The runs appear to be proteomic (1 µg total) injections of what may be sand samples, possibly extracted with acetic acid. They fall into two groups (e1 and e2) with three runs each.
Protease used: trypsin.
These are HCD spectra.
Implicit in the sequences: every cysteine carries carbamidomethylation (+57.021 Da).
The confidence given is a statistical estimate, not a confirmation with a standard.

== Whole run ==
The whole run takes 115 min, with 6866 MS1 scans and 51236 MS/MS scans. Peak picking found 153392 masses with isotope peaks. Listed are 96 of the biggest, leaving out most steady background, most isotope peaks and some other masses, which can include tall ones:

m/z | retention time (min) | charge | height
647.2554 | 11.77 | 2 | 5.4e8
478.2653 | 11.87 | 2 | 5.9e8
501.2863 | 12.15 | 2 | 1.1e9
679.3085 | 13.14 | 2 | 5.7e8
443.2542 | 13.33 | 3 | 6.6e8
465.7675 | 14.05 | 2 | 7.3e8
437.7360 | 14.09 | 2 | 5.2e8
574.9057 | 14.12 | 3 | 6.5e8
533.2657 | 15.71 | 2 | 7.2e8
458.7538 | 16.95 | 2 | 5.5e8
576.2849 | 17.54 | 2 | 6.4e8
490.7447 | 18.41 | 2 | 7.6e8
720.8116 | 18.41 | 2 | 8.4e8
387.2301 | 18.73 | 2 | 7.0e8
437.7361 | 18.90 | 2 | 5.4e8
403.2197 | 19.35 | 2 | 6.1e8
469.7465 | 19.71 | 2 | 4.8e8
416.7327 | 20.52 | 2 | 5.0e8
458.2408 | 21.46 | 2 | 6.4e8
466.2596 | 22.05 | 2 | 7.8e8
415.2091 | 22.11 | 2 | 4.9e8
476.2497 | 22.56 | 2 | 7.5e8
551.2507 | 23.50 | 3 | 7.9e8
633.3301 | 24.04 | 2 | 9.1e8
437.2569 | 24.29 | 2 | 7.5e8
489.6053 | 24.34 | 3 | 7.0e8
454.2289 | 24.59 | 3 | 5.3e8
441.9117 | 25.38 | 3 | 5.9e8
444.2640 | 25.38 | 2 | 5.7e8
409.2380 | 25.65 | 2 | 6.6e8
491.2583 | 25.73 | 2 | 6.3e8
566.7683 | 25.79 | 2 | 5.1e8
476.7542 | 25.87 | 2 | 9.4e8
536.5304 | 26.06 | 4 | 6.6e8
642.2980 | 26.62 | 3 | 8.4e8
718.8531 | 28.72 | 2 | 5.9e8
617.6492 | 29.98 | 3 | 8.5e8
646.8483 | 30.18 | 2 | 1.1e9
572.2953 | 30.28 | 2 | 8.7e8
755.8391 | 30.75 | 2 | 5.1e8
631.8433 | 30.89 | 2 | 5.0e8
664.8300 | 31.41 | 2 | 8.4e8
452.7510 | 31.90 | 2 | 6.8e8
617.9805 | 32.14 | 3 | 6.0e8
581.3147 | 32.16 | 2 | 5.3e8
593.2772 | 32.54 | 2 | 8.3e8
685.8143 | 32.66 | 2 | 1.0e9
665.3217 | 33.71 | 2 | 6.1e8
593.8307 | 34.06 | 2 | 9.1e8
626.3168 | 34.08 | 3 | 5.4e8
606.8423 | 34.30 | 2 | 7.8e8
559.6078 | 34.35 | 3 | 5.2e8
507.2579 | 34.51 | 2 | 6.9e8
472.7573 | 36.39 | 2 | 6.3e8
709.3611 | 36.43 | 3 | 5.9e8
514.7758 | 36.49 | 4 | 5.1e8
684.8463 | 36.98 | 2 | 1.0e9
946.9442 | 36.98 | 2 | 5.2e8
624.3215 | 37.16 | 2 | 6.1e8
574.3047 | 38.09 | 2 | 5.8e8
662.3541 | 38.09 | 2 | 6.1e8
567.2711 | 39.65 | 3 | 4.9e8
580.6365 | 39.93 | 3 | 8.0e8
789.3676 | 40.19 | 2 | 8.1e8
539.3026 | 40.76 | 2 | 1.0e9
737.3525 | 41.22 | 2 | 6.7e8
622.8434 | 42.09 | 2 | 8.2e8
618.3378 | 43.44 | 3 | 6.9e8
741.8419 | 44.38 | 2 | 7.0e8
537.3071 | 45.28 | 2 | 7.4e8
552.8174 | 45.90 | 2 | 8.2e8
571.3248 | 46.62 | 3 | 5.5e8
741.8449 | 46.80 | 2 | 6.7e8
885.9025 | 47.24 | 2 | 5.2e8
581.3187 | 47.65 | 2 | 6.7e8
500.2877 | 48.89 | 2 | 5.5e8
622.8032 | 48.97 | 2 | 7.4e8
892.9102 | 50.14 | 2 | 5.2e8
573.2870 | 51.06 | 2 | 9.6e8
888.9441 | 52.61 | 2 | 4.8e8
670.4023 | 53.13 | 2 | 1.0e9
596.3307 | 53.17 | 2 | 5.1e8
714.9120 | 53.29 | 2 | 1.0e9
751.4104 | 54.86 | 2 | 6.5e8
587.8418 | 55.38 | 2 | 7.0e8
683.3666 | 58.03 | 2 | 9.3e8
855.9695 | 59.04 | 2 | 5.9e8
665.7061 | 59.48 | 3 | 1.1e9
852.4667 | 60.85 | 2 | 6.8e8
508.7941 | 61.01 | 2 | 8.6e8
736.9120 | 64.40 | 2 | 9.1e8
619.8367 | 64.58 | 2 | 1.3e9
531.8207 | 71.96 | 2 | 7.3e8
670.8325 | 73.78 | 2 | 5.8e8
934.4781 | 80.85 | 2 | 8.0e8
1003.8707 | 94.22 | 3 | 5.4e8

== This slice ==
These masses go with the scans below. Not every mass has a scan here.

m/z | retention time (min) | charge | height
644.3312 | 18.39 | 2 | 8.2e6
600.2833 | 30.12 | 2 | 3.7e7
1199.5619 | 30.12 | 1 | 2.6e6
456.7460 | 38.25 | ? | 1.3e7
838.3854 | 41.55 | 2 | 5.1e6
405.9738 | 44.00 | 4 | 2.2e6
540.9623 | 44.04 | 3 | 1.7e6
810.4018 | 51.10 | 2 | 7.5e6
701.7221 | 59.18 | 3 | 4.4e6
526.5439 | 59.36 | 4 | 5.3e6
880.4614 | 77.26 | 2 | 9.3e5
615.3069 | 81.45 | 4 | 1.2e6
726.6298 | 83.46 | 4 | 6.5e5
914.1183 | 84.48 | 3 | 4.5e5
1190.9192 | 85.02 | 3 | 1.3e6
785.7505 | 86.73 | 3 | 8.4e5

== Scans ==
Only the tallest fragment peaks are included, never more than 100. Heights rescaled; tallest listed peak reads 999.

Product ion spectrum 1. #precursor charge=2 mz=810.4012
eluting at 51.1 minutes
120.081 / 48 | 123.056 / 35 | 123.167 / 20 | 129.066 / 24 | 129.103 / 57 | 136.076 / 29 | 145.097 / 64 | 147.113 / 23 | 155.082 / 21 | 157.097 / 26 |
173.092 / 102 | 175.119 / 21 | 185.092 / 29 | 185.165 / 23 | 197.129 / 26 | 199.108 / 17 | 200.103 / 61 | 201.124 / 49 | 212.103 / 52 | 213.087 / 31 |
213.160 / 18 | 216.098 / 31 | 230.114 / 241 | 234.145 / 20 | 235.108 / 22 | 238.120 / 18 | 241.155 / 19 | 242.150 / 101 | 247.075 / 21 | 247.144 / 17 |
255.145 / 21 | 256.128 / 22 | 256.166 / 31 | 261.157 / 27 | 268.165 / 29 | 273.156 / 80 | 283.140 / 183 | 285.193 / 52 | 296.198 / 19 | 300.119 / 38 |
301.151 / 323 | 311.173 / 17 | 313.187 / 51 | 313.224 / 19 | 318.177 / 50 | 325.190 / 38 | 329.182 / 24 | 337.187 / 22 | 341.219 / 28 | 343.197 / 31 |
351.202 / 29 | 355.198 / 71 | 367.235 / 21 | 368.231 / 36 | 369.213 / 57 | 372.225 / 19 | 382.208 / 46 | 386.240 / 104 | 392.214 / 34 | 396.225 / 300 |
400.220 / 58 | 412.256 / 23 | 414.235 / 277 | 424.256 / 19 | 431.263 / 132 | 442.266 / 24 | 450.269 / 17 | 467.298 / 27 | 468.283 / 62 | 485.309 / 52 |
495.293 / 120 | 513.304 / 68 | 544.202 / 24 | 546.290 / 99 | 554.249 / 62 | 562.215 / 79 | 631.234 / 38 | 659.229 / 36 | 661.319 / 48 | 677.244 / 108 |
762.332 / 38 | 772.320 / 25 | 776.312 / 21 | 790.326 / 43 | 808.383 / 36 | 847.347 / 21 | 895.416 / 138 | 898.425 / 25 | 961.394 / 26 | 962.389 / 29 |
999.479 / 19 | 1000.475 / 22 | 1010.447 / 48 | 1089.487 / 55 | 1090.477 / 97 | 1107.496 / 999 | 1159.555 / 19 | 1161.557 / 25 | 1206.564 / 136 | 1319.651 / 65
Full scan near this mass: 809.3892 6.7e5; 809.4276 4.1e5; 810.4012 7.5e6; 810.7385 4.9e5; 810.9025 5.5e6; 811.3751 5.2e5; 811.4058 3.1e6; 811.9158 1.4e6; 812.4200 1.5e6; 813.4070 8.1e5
Top candidate: TAGALVPDSFDDLGNK
Reliability: 0.99
Ion assignments: 120.08 immonium F, 129.07 int(AG), 129.10 y1-18, 145.10 a2, 147.11 y1, 155.08 b2-18, 173.09 b2, 185.09 int(PD-28), 185.17 int(LV-28), 197.13 int(VP), 200.10 int(AGA), 212.10 b3-18, 213.09 int(PD), 213.16 int(LV), 230.11 b3, 235.11 int(SF), 242.15 int(GAL), 261.16 y2, 273.16 a4, 283.14 b4-18, 300.12 int(PDS), 301.15 b4, 313.19 int(AGAL), 318.18 y3, 341.22 int(GALV), 386.24 a5, 396.23 b5-18, 414.24 b5, 431.26 y4, 485.31 a6, 495.29 b6-18, 513.30 b6, 546.29 y5, 554.25 y10(2+), 562.22 int(PDSFD), 661.32 y6, 677.24 int(PDSFDD), 808.38 y7, 895.42 y8, 1010.45 y9, 1089.49 y10-18, 1090.48 y10-17, 1107.50 y10, 1206.56 y11, 1319.65 y12

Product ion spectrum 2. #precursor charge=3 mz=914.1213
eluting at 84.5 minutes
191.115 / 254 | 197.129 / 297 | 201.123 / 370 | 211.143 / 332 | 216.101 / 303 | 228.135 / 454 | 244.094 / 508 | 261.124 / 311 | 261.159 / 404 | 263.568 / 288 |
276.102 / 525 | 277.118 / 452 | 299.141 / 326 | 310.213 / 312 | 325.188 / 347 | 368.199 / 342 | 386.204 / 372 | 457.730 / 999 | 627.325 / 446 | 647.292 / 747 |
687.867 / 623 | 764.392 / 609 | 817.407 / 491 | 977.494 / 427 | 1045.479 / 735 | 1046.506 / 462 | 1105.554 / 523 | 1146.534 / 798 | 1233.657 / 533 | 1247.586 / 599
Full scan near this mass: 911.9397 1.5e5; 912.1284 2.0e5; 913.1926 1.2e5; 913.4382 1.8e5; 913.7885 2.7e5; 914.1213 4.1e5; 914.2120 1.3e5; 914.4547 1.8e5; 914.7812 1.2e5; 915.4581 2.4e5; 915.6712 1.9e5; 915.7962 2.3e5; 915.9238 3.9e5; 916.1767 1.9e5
Top candidate: unidentified

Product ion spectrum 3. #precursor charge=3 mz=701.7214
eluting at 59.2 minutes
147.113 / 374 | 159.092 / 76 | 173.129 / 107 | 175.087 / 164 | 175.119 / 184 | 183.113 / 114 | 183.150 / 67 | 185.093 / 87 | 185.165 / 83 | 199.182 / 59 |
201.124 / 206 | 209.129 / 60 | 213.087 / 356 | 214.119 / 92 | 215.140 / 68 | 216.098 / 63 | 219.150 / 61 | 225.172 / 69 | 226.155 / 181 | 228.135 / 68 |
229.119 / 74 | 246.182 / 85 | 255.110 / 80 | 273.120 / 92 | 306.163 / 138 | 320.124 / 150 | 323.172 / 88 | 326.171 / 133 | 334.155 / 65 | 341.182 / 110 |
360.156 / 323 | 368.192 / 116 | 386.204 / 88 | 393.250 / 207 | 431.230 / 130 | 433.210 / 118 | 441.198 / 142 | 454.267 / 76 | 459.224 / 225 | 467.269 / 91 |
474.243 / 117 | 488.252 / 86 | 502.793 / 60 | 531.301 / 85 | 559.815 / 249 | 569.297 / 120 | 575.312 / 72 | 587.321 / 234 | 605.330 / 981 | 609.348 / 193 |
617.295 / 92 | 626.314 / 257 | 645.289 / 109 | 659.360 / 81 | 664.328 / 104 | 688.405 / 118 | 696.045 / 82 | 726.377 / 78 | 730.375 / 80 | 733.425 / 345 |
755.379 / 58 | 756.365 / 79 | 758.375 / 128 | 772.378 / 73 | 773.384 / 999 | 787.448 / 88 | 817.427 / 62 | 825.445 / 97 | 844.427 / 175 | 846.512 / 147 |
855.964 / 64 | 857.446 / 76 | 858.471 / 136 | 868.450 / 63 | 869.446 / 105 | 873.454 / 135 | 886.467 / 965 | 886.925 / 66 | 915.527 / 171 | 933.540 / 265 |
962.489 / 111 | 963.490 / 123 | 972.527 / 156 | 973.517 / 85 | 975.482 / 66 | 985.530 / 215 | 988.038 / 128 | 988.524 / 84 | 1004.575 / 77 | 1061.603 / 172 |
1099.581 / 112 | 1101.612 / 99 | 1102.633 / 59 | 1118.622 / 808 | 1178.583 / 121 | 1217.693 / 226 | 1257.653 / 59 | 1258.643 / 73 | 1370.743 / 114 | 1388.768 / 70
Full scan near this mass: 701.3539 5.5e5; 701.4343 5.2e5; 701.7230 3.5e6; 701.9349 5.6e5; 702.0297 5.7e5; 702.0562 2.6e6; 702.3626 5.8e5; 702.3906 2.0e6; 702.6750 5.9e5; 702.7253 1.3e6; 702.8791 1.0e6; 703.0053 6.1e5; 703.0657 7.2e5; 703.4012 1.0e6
Top candidate: KPDIDGFLVGGASLKPDFVK
Reliability: 0.99
Ion assignments: 147.11 y1, 173.13 int(SL-28), 183.11 int(SL-18), 185.09 int(PD-28), 201.12 int(SL), 209.13 b2-17, 213.09 int(PD), 214.12 int(VGG), 216.10 int(GAS), 226.16 b2, 229.12 int(DI), 246.18 y2, 273.12 int(GGAS), 320.12 int(DGF), 323.17 b3-18, 326.17 int(PDI), 341.18 b3, 360.16 int(PDF), 393.25 y3, 433.21 int(IDGF), 441.20 int(PDID), 454.27 b4, 459.22 int(PDFV), 467.27 y8(2+), 488.25 int(KPDF), 502.79 y9(2+), 531.30 y10(2+), 559.82 y11(2+), 569.30 b5, 587.32 y5-18, 605.33 y5, 609.35 y12(2+), 626.31 b6, 645.29 int(PDIDGF), 696.05 prec-17(3+), 733.43 y6, 755.38 b7-18, 756.37 b7-17, 773.38 b7, 825.45 y16(2+), 846.51 y7, 855.96 b17(2+), 858.47 a8, 868.45 b8-18, 869.45 b8-17, 886.47 b8, 915.53 y8-18, 933.54 y8, 985.53 b9, 988.04 y19(2+), 1004.58 y9, 1061.60 y10, 1099.58 b11, 1118.62 y11, 1217.69 y12, 1257.65 b13, 1370.74 b14

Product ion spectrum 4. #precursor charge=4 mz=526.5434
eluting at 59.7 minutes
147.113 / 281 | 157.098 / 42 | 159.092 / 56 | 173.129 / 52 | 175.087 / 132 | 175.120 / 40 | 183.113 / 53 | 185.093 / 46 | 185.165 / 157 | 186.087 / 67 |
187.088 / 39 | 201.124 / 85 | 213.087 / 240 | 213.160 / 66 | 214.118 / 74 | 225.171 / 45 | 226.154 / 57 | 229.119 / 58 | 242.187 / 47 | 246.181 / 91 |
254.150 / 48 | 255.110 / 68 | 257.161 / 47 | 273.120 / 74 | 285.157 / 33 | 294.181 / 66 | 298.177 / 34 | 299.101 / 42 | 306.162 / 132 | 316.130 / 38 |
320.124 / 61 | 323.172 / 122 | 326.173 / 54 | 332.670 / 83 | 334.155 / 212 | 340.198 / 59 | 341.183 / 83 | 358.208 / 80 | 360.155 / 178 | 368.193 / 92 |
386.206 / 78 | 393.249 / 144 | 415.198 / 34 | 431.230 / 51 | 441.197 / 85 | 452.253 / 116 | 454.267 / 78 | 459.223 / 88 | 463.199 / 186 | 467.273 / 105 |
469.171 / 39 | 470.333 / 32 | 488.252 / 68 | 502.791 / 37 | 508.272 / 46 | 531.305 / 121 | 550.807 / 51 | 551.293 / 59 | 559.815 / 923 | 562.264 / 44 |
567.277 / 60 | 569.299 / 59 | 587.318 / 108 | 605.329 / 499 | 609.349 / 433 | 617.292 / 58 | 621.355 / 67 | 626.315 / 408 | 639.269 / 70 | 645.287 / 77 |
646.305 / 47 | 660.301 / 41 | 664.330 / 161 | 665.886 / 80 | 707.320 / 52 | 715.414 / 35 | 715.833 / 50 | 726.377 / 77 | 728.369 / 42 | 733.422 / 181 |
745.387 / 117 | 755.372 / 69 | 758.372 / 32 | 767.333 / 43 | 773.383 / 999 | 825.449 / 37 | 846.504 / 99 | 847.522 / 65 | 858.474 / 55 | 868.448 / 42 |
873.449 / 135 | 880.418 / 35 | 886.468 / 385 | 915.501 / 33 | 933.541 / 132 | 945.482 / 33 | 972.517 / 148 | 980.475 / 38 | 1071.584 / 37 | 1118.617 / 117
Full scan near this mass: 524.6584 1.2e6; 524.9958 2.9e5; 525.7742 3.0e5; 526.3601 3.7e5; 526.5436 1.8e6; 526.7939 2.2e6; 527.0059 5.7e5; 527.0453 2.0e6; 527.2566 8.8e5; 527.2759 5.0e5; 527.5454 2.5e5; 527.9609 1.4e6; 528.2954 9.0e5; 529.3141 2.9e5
The same neutral mass as scan 3, at another charge. The peaks in common include that scan's y8, y8(2+), y9(2+), y10(2+), y11, y11(2+), y12(2+) and y16(2+).
Top candidate: KPDIDGFLVGGASLKPDFVK
Reliability: 0.99
Ion assignments: 147.11 y1, 157.10 int(VG), 173.13 int(SL-28), 183.11 int(SL-18), 185.09 int(PD-28), 185.17 int(LV-28), 186.09 int(GGA), 201.12 int(SL), 213.09 int(PD), 213.16 int(LV), 214.12 int(VGG), 226.15 b2, 229.12 int(DI), 242.19 int(LK), 246.18 y2, 273.12 int(GGAS), 285.16 int(VGGA), 320.12 int(DGF), 323.17 b3-18, 326.17 int(PDI), 341.18 b3, 358.21 y6-18(2+), 360.16 int(PDF), 393.25 y3, 441.20 int(PDID), 454.27 b4, 459.22 int(PDFV), 467.27 y8(2+), 488.25 int(KPDF), 502.79 y9(2+), 508.27 y4, 531.31 y10(2+), 550.81 y11-18(2+), 559.82 y11(2+), 569.30 b5, 587.32 y5-18, 605.33 y5, 609.35 y12(2+), 626.32 b6, 645.29 int(PDIDGF), 665.89 y13(2+), 715.41 y6-18, 733.42 y6, 745.39 a7, 755.37 b7-18, 773.38 b7, 825.45 y16(2+), 846.50 y7, 858.47 a8, 868.45 b8-18, 886.47 b8, 933.54 y8, 1118.62 y11

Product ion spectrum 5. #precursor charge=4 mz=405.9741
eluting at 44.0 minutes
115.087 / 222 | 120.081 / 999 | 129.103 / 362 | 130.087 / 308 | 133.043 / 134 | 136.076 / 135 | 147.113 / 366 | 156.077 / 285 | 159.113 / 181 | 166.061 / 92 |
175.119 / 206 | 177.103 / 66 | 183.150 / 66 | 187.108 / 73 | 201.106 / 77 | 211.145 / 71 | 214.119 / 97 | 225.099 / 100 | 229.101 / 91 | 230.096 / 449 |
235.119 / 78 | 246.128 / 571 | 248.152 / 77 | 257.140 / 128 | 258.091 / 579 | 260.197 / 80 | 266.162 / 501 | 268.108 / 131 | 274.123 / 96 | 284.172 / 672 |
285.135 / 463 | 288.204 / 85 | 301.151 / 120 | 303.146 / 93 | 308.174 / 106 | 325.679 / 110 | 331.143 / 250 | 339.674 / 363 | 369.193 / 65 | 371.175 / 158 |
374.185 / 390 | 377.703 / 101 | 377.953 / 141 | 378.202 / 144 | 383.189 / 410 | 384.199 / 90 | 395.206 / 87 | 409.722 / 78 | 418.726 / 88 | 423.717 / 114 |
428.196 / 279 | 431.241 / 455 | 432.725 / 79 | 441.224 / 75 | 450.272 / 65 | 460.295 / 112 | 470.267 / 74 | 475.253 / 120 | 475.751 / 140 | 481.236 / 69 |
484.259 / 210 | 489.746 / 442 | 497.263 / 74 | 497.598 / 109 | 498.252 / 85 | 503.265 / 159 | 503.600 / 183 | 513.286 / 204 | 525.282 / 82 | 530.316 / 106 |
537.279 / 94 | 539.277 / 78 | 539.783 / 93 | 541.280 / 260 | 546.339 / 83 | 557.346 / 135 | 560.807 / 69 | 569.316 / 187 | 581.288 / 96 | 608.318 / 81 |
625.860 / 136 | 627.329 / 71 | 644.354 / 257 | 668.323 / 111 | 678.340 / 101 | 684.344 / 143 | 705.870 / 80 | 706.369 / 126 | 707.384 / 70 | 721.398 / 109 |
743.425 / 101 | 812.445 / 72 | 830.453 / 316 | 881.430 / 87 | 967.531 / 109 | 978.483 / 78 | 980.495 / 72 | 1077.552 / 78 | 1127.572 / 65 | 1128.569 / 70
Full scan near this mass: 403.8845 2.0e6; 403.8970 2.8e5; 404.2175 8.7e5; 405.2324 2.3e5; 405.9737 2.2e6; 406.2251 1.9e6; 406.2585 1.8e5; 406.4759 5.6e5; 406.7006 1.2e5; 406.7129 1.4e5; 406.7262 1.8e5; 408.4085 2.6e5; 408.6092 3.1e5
Top candidate: IPCIGLHSVNVFHK
Reliability: 0.99
Ion assignments: 120.08 immonium F, 129.10 y1-18, 130.09 y1-17, 133.04 immonium C(cam), 147.11 y1, 183.15 a2, 211.15 b2, 266.16 y2-18, 284.17 y2, 301.15 int(SVN), 308.17 int(GLH), 331.14 int(CIG), 371.18 b3, 377.70 y13(4+), 377.95 y13(4+)+i, 378.20 y13(4+)+2i, 395.21 int(GLHS), 428.20 int(PCIG), 431.24 y3, 475.25 y8-18(2+), 475.75 y8-17(2+), 484.26 b4, 503.27 y13(3+), 503.60 y13(3+)+i, 513.29 y4-17, 537.28 b10-18(2+), 541.28 b5, 569.32 y10(2+), 625.86 y11(2+), 627.33 y5-17, 644.35 y5, 678.34 int(PCIGLH), 705.87 y12(2+), 706.37 y12(2+)+i, 743.43 y6, 812.45 y7-18, 830.45 y7

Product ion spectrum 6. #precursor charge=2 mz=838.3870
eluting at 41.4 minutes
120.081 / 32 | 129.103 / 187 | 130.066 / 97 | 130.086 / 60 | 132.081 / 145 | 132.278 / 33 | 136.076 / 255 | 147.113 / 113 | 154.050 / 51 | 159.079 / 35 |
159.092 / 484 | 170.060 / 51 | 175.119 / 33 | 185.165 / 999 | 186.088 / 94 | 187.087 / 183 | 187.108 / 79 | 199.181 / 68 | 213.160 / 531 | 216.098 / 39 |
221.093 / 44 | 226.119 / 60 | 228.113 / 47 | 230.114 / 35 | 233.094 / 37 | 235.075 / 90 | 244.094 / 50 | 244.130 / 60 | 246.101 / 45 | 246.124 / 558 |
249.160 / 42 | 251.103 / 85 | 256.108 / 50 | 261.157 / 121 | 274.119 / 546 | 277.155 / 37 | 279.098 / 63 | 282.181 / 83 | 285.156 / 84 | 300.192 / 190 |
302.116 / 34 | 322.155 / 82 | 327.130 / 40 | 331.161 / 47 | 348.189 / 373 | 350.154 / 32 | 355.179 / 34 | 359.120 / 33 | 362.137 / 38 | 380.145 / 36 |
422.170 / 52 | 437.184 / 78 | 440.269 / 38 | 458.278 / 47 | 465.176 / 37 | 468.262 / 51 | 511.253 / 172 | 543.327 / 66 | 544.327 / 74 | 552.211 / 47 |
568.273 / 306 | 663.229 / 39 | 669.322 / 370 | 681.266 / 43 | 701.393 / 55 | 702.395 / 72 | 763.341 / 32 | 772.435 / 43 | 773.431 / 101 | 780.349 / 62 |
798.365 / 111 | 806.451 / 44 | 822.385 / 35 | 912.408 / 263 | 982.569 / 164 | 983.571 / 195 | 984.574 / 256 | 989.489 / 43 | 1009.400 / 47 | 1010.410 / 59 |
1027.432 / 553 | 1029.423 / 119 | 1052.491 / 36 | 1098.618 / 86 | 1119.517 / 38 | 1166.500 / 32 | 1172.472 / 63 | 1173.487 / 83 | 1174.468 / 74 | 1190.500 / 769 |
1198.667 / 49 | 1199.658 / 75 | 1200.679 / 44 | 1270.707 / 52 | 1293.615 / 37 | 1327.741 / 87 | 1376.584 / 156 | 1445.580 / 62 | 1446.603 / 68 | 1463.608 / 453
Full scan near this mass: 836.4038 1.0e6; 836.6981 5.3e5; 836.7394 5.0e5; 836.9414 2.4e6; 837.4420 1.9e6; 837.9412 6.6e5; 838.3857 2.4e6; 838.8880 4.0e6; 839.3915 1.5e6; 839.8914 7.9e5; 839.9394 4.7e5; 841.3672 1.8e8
Top candidate: no peptide assigned

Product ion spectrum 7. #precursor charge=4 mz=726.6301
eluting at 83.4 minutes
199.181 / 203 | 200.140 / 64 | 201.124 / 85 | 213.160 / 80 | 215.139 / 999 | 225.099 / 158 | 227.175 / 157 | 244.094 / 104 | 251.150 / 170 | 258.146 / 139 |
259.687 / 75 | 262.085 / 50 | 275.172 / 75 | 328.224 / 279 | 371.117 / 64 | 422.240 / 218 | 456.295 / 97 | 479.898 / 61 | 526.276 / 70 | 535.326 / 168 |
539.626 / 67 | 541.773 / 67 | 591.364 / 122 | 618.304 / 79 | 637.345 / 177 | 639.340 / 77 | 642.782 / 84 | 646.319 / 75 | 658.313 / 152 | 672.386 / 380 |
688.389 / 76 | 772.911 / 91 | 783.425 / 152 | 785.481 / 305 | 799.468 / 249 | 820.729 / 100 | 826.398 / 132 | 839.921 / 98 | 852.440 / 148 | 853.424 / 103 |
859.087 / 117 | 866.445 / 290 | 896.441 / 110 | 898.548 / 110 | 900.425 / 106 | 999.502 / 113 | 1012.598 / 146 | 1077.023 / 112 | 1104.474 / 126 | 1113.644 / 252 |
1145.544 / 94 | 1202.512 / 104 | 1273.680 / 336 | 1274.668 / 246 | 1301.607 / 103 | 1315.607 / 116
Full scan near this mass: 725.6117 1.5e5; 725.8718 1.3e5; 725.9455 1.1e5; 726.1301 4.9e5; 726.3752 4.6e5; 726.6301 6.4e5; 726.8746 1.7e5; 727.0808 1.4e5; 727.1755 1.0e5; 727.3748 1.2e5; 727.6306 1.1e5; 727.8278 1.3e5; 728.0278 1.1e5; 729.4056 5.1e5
Top candidate: TLLVVSHSQDFMN(deam)GVCTNIIHLFQK picked at isotope +1
Reliability: 0.65
Other possibilities: TLLVVSHSQDFMNGVCTNIIHLFQK picked at isotope +2, probability 0.20
Deamidation and a 13C precursor both add about 1 Da.
Ion assignments (best match): 199.18 int(LL-28), 213.16 int(LV), 215.14 b2, 225.10 int(SH), 227.18 int(LL), 244.09 int(QD), 251.15 int(IH), 258.15 y2-17, 262.09 int(CT), 275.17 y2, 328.22 b3, 422.24 y3, 526.28 int(HLFQ), 535.33 y4, 637.35 y10(2+), 672.39 y5, 859.09 y22(3+), 898.55 y7, 1012.60 y8, 1077.02 y18(2+), 1113.64 y9, 1145.54 y19(2+), 1273.68 y10

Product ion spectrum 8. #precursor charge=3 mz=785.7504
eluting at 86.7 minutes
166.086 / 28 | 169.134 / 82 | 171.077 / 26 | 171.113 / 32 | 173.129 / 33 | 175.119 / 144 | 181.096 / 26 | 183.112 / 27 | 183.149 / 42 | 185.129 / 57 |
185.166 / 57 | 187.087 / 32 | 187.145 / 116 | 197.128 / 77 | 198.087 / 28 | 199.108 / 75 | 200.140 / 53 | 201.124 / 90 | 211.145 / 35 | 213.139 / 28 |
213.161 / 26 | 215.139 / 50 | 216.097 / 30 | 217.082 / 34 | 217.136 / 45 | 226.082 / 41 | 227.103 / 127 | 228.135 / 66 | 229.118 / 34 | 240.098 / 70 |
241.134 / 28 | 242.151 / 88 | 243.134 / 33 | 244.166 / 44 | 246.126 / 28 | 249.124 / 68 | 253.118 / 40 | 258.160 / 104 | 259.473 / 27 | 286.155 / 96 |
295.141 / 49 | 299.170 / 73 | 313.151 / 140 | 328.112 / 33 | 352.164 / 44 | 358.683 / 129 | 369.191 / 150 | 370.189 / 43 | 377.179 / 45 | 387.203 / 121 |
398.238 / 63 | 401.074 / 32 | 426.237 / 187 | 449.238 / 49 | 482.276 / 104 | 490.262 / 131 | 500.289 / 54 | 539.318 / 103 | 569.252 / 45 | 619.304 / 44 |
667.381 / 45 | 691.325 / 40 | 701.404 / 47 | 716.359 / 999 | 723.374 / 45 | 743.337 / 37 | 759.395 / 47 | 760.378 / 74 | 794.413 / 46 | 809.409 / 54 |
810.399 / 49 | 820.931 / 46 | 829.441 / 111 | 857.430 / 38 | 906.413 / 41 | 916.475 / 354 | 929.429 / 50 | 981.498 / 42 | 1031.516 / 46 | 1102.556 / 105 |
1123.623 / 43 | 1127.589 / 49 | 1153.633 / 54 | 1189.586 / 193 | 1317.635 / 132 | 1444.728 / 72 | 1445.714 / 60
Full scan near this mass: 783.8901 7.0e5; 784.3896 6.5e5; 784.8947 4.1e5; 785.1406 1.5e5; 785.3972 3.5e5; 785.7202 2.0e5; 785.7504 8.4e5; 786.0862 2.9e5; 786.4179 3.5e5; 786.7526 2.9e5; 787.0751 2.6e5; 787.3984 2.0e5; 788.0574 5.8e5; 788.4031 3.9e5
Top candidate: WVTIPTNIIQSWSIPEISDR
Reliability: 0.99
Ion assignments: 171.11 int(PT-28), 173.13 int(VT-28), 175.12 y1, 181.10 int(PT-18), 183.11 int(VT-18), 183.15 int(IP-28), 187.15 int(TI-28), 197.13 int(TI-18), 198.09 int(TN-18), 199.11 int(PT), 200.14 int(NI-28), 201.12 int(VT), 211.15 int(IP), 215.14 int(TI), 216.10 int(TN), 227.10 int(PE), 228.14 int(NI), 242.15 int(IQ), 243.13 int(EI), 258.16 a2, 286.16 b2, 295.14 int(PTN-18), 313.15 int(PTN), 358.68 y6(2+), 369.19 b3-18, 377.18 y3, 387.20 b3, 426.24 int(IPTN), 482.28 b4-18, 490.26 y4, 500.29 b4, 539.32 int(PTNII), 619.30 y5, 667.38 int(PTNIIQ), 716.36 y6, 794.41 b7-18, 829.44 y7, 916.48 y8, 1102.56 y9, 1189.59 y10, 1317.64 y11

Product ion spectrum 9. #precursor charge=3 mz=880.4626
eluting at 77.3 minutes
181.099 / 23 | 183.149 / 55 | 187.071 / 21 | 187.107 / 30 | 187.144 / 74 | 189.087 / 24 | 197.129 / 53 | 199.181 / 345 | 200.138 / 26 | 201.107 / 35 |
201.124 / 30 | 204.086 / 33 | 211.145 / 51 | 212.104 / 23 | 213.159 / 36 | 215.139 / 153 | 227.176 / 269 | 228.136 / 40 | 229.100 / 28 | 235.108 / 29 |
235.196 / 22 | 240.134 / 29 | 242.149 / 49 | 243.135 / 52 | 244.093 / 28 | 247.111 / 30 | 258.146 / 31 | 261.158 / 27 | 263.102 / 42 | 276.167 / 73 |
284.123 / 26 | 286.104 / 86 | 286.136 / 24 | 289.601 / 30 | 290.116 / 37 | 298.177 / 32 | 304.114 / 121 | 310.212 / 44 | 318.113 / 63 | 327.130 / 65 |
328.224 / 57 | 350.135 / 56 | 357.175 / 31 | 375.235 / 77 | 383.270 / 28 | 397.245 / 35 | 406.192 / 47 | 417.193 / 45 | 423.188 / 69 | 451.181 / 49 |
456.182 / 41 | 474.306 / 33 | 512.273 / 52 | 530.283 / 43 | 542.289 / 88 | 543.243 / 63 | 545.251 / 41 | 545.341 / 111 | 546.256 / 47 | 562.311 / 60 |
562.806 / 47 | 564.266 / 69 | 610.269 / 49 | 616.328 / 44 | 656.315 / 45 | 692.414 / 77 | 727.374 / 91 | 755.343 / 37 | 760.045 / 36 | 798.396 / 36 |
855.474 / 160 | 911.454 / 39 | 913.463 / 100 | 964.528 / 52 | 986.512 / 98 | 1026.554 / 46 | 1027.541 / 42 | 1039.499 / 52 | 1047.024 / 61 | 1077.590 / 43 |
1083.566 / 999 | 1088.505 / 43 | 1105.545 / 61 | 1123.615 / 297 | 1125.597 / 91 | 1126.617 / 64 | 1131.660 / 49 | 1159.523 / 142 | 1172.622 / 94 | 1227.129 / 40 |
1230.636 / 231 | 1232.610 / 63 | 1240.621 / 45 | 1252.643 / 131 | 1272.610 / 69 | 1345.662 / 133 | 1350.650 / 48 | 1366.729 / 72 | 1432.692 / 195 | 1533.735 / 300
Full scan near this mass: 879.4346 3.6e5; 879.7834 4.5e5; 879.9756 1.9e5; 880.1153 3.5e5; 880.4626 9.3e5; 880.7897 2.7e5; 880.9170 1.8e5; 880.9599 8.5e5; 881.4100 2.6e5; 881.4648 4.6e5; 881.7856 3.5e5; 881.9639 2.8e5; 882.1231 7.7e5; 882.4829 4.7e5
Top candidate: LPDNLSFEDGALIEPLSVAIHACR picked at isotope +2
Reliability: 0.90
Ion assignments: 183.15 a2, 211.15 b2, 298.18 a3, 406.19 y3, 423.19 b4-17, 543.24 y4, 562.31 y10(2+), 727.37 y6, 913.46 y8, 1026.55 y9, 1088.51 b10, 1123.62 y10, 1159.52 b11, 1252.64 y11, 1272.61 b12

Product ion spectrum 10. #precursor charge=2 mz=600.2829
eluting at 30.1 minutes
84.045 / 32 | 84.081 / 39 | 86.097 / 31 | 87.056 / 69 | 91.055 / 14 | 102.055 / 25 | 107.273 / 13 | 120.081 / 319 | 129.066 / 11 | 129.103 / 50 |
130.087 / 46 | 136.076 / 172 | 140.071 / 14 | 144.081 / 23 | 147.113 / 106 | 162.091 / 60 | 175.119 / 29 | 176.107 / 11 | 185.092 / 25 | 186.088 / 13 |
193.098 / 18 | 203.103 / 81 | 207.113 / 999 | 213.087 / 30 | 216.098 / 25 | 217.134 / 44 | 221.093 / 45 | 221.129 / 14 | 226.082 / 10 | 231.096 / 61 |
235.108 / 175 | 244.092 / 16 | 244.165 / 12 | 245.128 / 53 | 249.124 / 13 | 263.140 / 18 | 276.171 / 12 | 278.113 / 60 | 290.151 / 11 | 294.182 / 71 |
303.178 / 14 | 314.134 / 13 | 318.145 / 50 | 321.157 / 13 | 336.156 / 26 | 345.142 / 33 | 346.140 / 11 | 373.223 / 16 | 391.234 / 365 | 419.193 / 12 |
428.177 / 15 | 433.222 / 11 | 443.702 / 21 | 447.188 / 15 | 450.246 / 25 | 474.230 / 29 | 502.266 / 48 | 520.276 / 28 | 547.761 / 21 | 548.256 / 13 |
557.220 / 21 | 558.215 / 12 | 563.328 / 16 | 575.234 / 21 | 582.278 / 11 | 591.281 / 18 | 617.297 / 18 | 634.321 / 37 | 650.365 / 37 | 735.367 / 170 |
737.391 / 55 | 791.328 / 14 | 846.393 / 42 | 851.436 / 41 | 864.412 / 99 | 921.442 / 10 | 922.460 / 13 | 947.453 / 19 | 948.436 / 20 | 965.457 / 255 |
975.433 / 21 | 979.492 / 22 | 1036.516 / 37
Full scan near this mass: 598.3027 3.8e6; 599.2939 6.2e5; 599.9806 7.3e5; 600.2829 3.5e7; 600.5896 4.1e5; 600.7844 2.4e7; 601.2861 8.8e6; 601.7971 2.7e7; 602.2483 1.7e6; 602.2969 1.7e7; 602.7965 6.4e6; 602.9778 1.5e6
Top candidate: SFTETNEPFK
Reliability: 0.99
Ion assignments: 84.05 immonium E-18, 84.08 immonium K-17, 87.06 immonium N, 102.06 immonium E, 120.08 immonium F, 129.10 y1-18, 130.09 y1-17, 147.11 y1, 203.10 int(TE-28), 207.11 a2, 213.09 int(TE-18), 216.10 int(TN), 217.13 int(PF-28), 221.13 int(FT-28), 226.08 int(NE-18), 231.10 int(TE), 235.11 b2, 244.09 int(NE), 245.13 int(PF), 249.12 int(FT), 276.17 y2-18, 294.18 y2, 318.15 b3-18, 336.16 b3, 345.14 int(ETN), 373.22 y3-18, 391.23 y3, 447.19 b4-18, 474.23 y8-18(2+), 502.27 y4-18, 520.28 y4, 547.76 y9-18(2+), 548.26 y9-17(2+), 591.28 prec-18(2+), 617.30 y5-17, 634.32 y5, 735.37 y6, 791.33 b7-18, 846.39 y7-18, 864.41 y7, 947.45 y8-18, 948.44 y8-17, 965.46 y8

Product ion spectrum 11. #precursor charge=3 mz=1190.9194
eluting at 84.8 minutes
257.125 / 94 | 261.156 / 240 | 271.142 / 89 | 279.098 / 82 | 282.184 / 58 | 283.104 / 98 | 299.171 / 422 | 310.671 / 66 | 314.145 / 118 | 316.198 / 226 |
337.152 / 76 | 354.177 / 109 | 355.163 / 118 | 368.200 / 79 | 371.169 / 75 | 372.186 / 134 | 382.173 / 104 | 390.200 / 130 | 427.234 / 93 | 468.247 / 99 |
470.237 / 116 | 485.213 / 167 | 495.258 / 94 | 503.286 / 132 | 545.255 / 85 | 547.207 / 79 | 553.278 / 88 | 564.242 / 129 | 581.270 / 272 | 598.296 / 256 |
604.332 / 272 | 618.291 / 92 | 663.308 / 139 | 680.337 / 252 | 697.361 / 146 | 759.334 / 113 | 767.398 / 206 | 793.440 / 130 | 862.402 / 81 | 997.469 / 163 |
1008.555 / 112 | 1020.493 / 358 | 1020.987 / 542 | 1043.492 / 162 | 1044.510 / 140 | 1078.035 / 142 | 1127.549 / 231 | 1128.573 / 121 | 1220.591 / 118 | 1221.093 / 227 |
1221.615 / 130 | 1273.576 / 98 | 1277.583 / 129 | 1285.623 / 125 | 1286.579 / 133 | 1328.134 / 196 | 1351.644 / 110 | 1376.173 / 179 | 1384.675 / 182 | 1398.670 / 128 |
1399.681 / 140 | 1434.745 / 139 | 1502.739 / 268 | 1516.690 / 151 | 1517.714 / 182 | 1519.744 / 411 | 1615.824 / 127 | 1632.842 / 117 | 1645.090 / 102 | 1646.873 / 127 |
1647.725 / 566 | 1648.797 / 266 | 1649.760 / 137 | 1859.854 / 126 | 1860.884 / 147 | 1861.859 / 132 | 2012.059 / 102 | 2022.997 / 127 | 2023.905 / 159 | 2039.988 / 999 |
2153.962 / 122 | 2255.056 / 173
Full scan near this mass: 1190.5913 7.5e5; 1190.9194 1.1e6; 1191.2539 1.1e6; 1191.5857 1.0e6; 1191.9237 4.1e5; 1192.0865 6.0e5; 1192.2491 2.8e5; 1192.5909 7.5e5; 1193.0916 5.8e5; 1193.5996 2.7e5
Top candidate: unassigned

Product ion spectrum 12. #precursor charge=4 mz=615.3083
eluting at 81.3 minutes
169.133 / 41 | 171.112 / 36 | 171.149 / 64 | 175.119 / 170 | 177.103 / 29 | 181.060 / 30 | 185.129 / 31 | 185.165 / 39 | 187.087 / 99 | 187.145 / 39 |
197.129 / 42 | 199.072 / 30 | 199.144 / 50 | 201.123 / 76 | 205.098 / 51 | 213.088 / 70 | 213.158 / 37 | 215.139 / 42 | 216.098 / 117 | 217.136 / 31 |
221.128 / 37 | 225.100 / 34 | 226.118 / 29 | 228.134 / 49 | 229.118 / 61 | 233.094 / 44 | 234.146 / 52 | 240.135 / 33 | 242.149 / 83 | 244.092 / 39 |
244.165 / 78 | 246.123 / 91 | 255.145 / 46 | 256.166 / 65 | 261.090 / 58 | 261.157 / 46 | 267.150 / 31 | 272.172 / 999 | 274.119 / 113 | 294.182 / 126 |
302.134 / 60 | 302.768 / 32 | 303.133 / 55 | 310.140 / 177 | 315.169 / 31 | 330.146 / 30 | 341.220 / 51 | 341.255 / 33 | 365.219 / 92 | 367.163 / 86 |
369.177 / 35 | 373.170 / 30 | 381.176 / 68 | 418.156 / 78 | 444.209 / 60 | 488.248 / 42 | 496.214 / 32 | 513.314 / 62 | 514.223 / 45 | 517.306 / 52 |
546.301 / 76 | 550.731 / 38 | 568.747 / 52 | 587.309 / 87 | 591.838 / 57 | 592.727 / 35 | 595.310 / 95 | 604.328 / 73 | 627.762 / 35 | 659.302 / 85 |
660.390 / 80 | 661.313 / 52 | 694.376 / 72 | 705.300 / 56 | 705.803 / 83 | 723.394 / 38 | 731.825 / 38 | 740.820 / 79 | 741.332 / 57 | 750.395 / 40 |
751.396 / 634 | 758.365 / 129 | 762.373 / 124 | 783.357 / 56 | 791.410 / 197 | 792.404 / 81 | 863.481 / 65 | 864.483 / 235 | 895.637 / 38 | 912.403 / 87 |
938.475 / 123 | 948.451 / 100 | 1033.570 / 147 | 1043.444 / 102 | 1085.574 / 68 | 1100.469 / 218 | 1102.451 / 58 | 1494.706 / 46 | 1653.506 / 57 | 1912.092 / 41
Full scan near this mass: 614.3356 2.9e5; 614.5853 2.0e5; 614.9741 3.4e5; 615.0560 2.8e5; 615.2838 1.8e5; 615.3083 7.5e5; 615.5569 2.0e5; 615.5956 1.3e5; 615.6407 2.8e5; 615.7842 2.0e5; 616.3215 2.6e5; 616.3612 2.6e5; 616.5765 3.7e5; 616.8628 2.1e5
Top candidate: SWWSHVEMGPPDAILGVTEAFK picked at isotope +1
Reliability: 0.99
Ion assignments: 246.12 a2, 274.12 b2, 294.18 y2, 302.13 int(TEA), 310.14 int(PPD), 365.22 y3, 367.16 int(GPPD), 381.18 int(PPDA), 550.73 b9(2+), 595.31 y5, 694.38 y6, 705.30 b12(2+), 705.80 b12(2+)+i, 740.82 b13(2+), 751.40 y7, 783.36 b6, 864.48 y8, 912.40 b7, 1043.44 b8, 1100.47 b9

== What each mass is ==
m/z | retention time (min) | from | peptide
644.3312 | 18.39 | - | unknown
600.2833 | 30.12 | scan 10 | SFTETNEPFK
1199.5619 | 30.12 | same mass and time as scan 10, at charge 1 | SFTETNEPFK
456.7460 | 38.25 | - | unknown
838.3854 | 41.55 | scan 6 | unknown
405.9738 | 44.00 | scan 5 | IPCIGLHSVNVFHK
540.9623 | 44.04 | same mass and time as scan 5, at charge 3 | IPCIGLHSVNVFHK
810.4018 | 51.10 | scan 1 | TAGALVPDSFDDLGNK
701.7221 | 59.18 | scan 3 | KPDIDGFLVGGASLKPDFVK
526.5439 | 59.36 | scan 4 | KPDIDGFLVGGASLKPDFVK
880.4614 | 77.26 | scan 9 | LPDNLSFEDGALIEPLSVAIHACR picked at isotope +2
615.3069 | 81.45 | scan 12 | SWWSHVEMGPPDAILGVTEAFK picked at isotope +1
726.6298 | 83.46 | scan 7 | TLLVVSHSQDFMN(deam)GVCTNIIHLFQK picked at isotope +1 (uncertain)
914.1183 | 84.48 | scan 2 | unknown
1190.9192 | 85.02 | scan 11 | unknown
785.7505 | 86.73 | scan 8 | WVTIPTNIIQSWSIPEISDR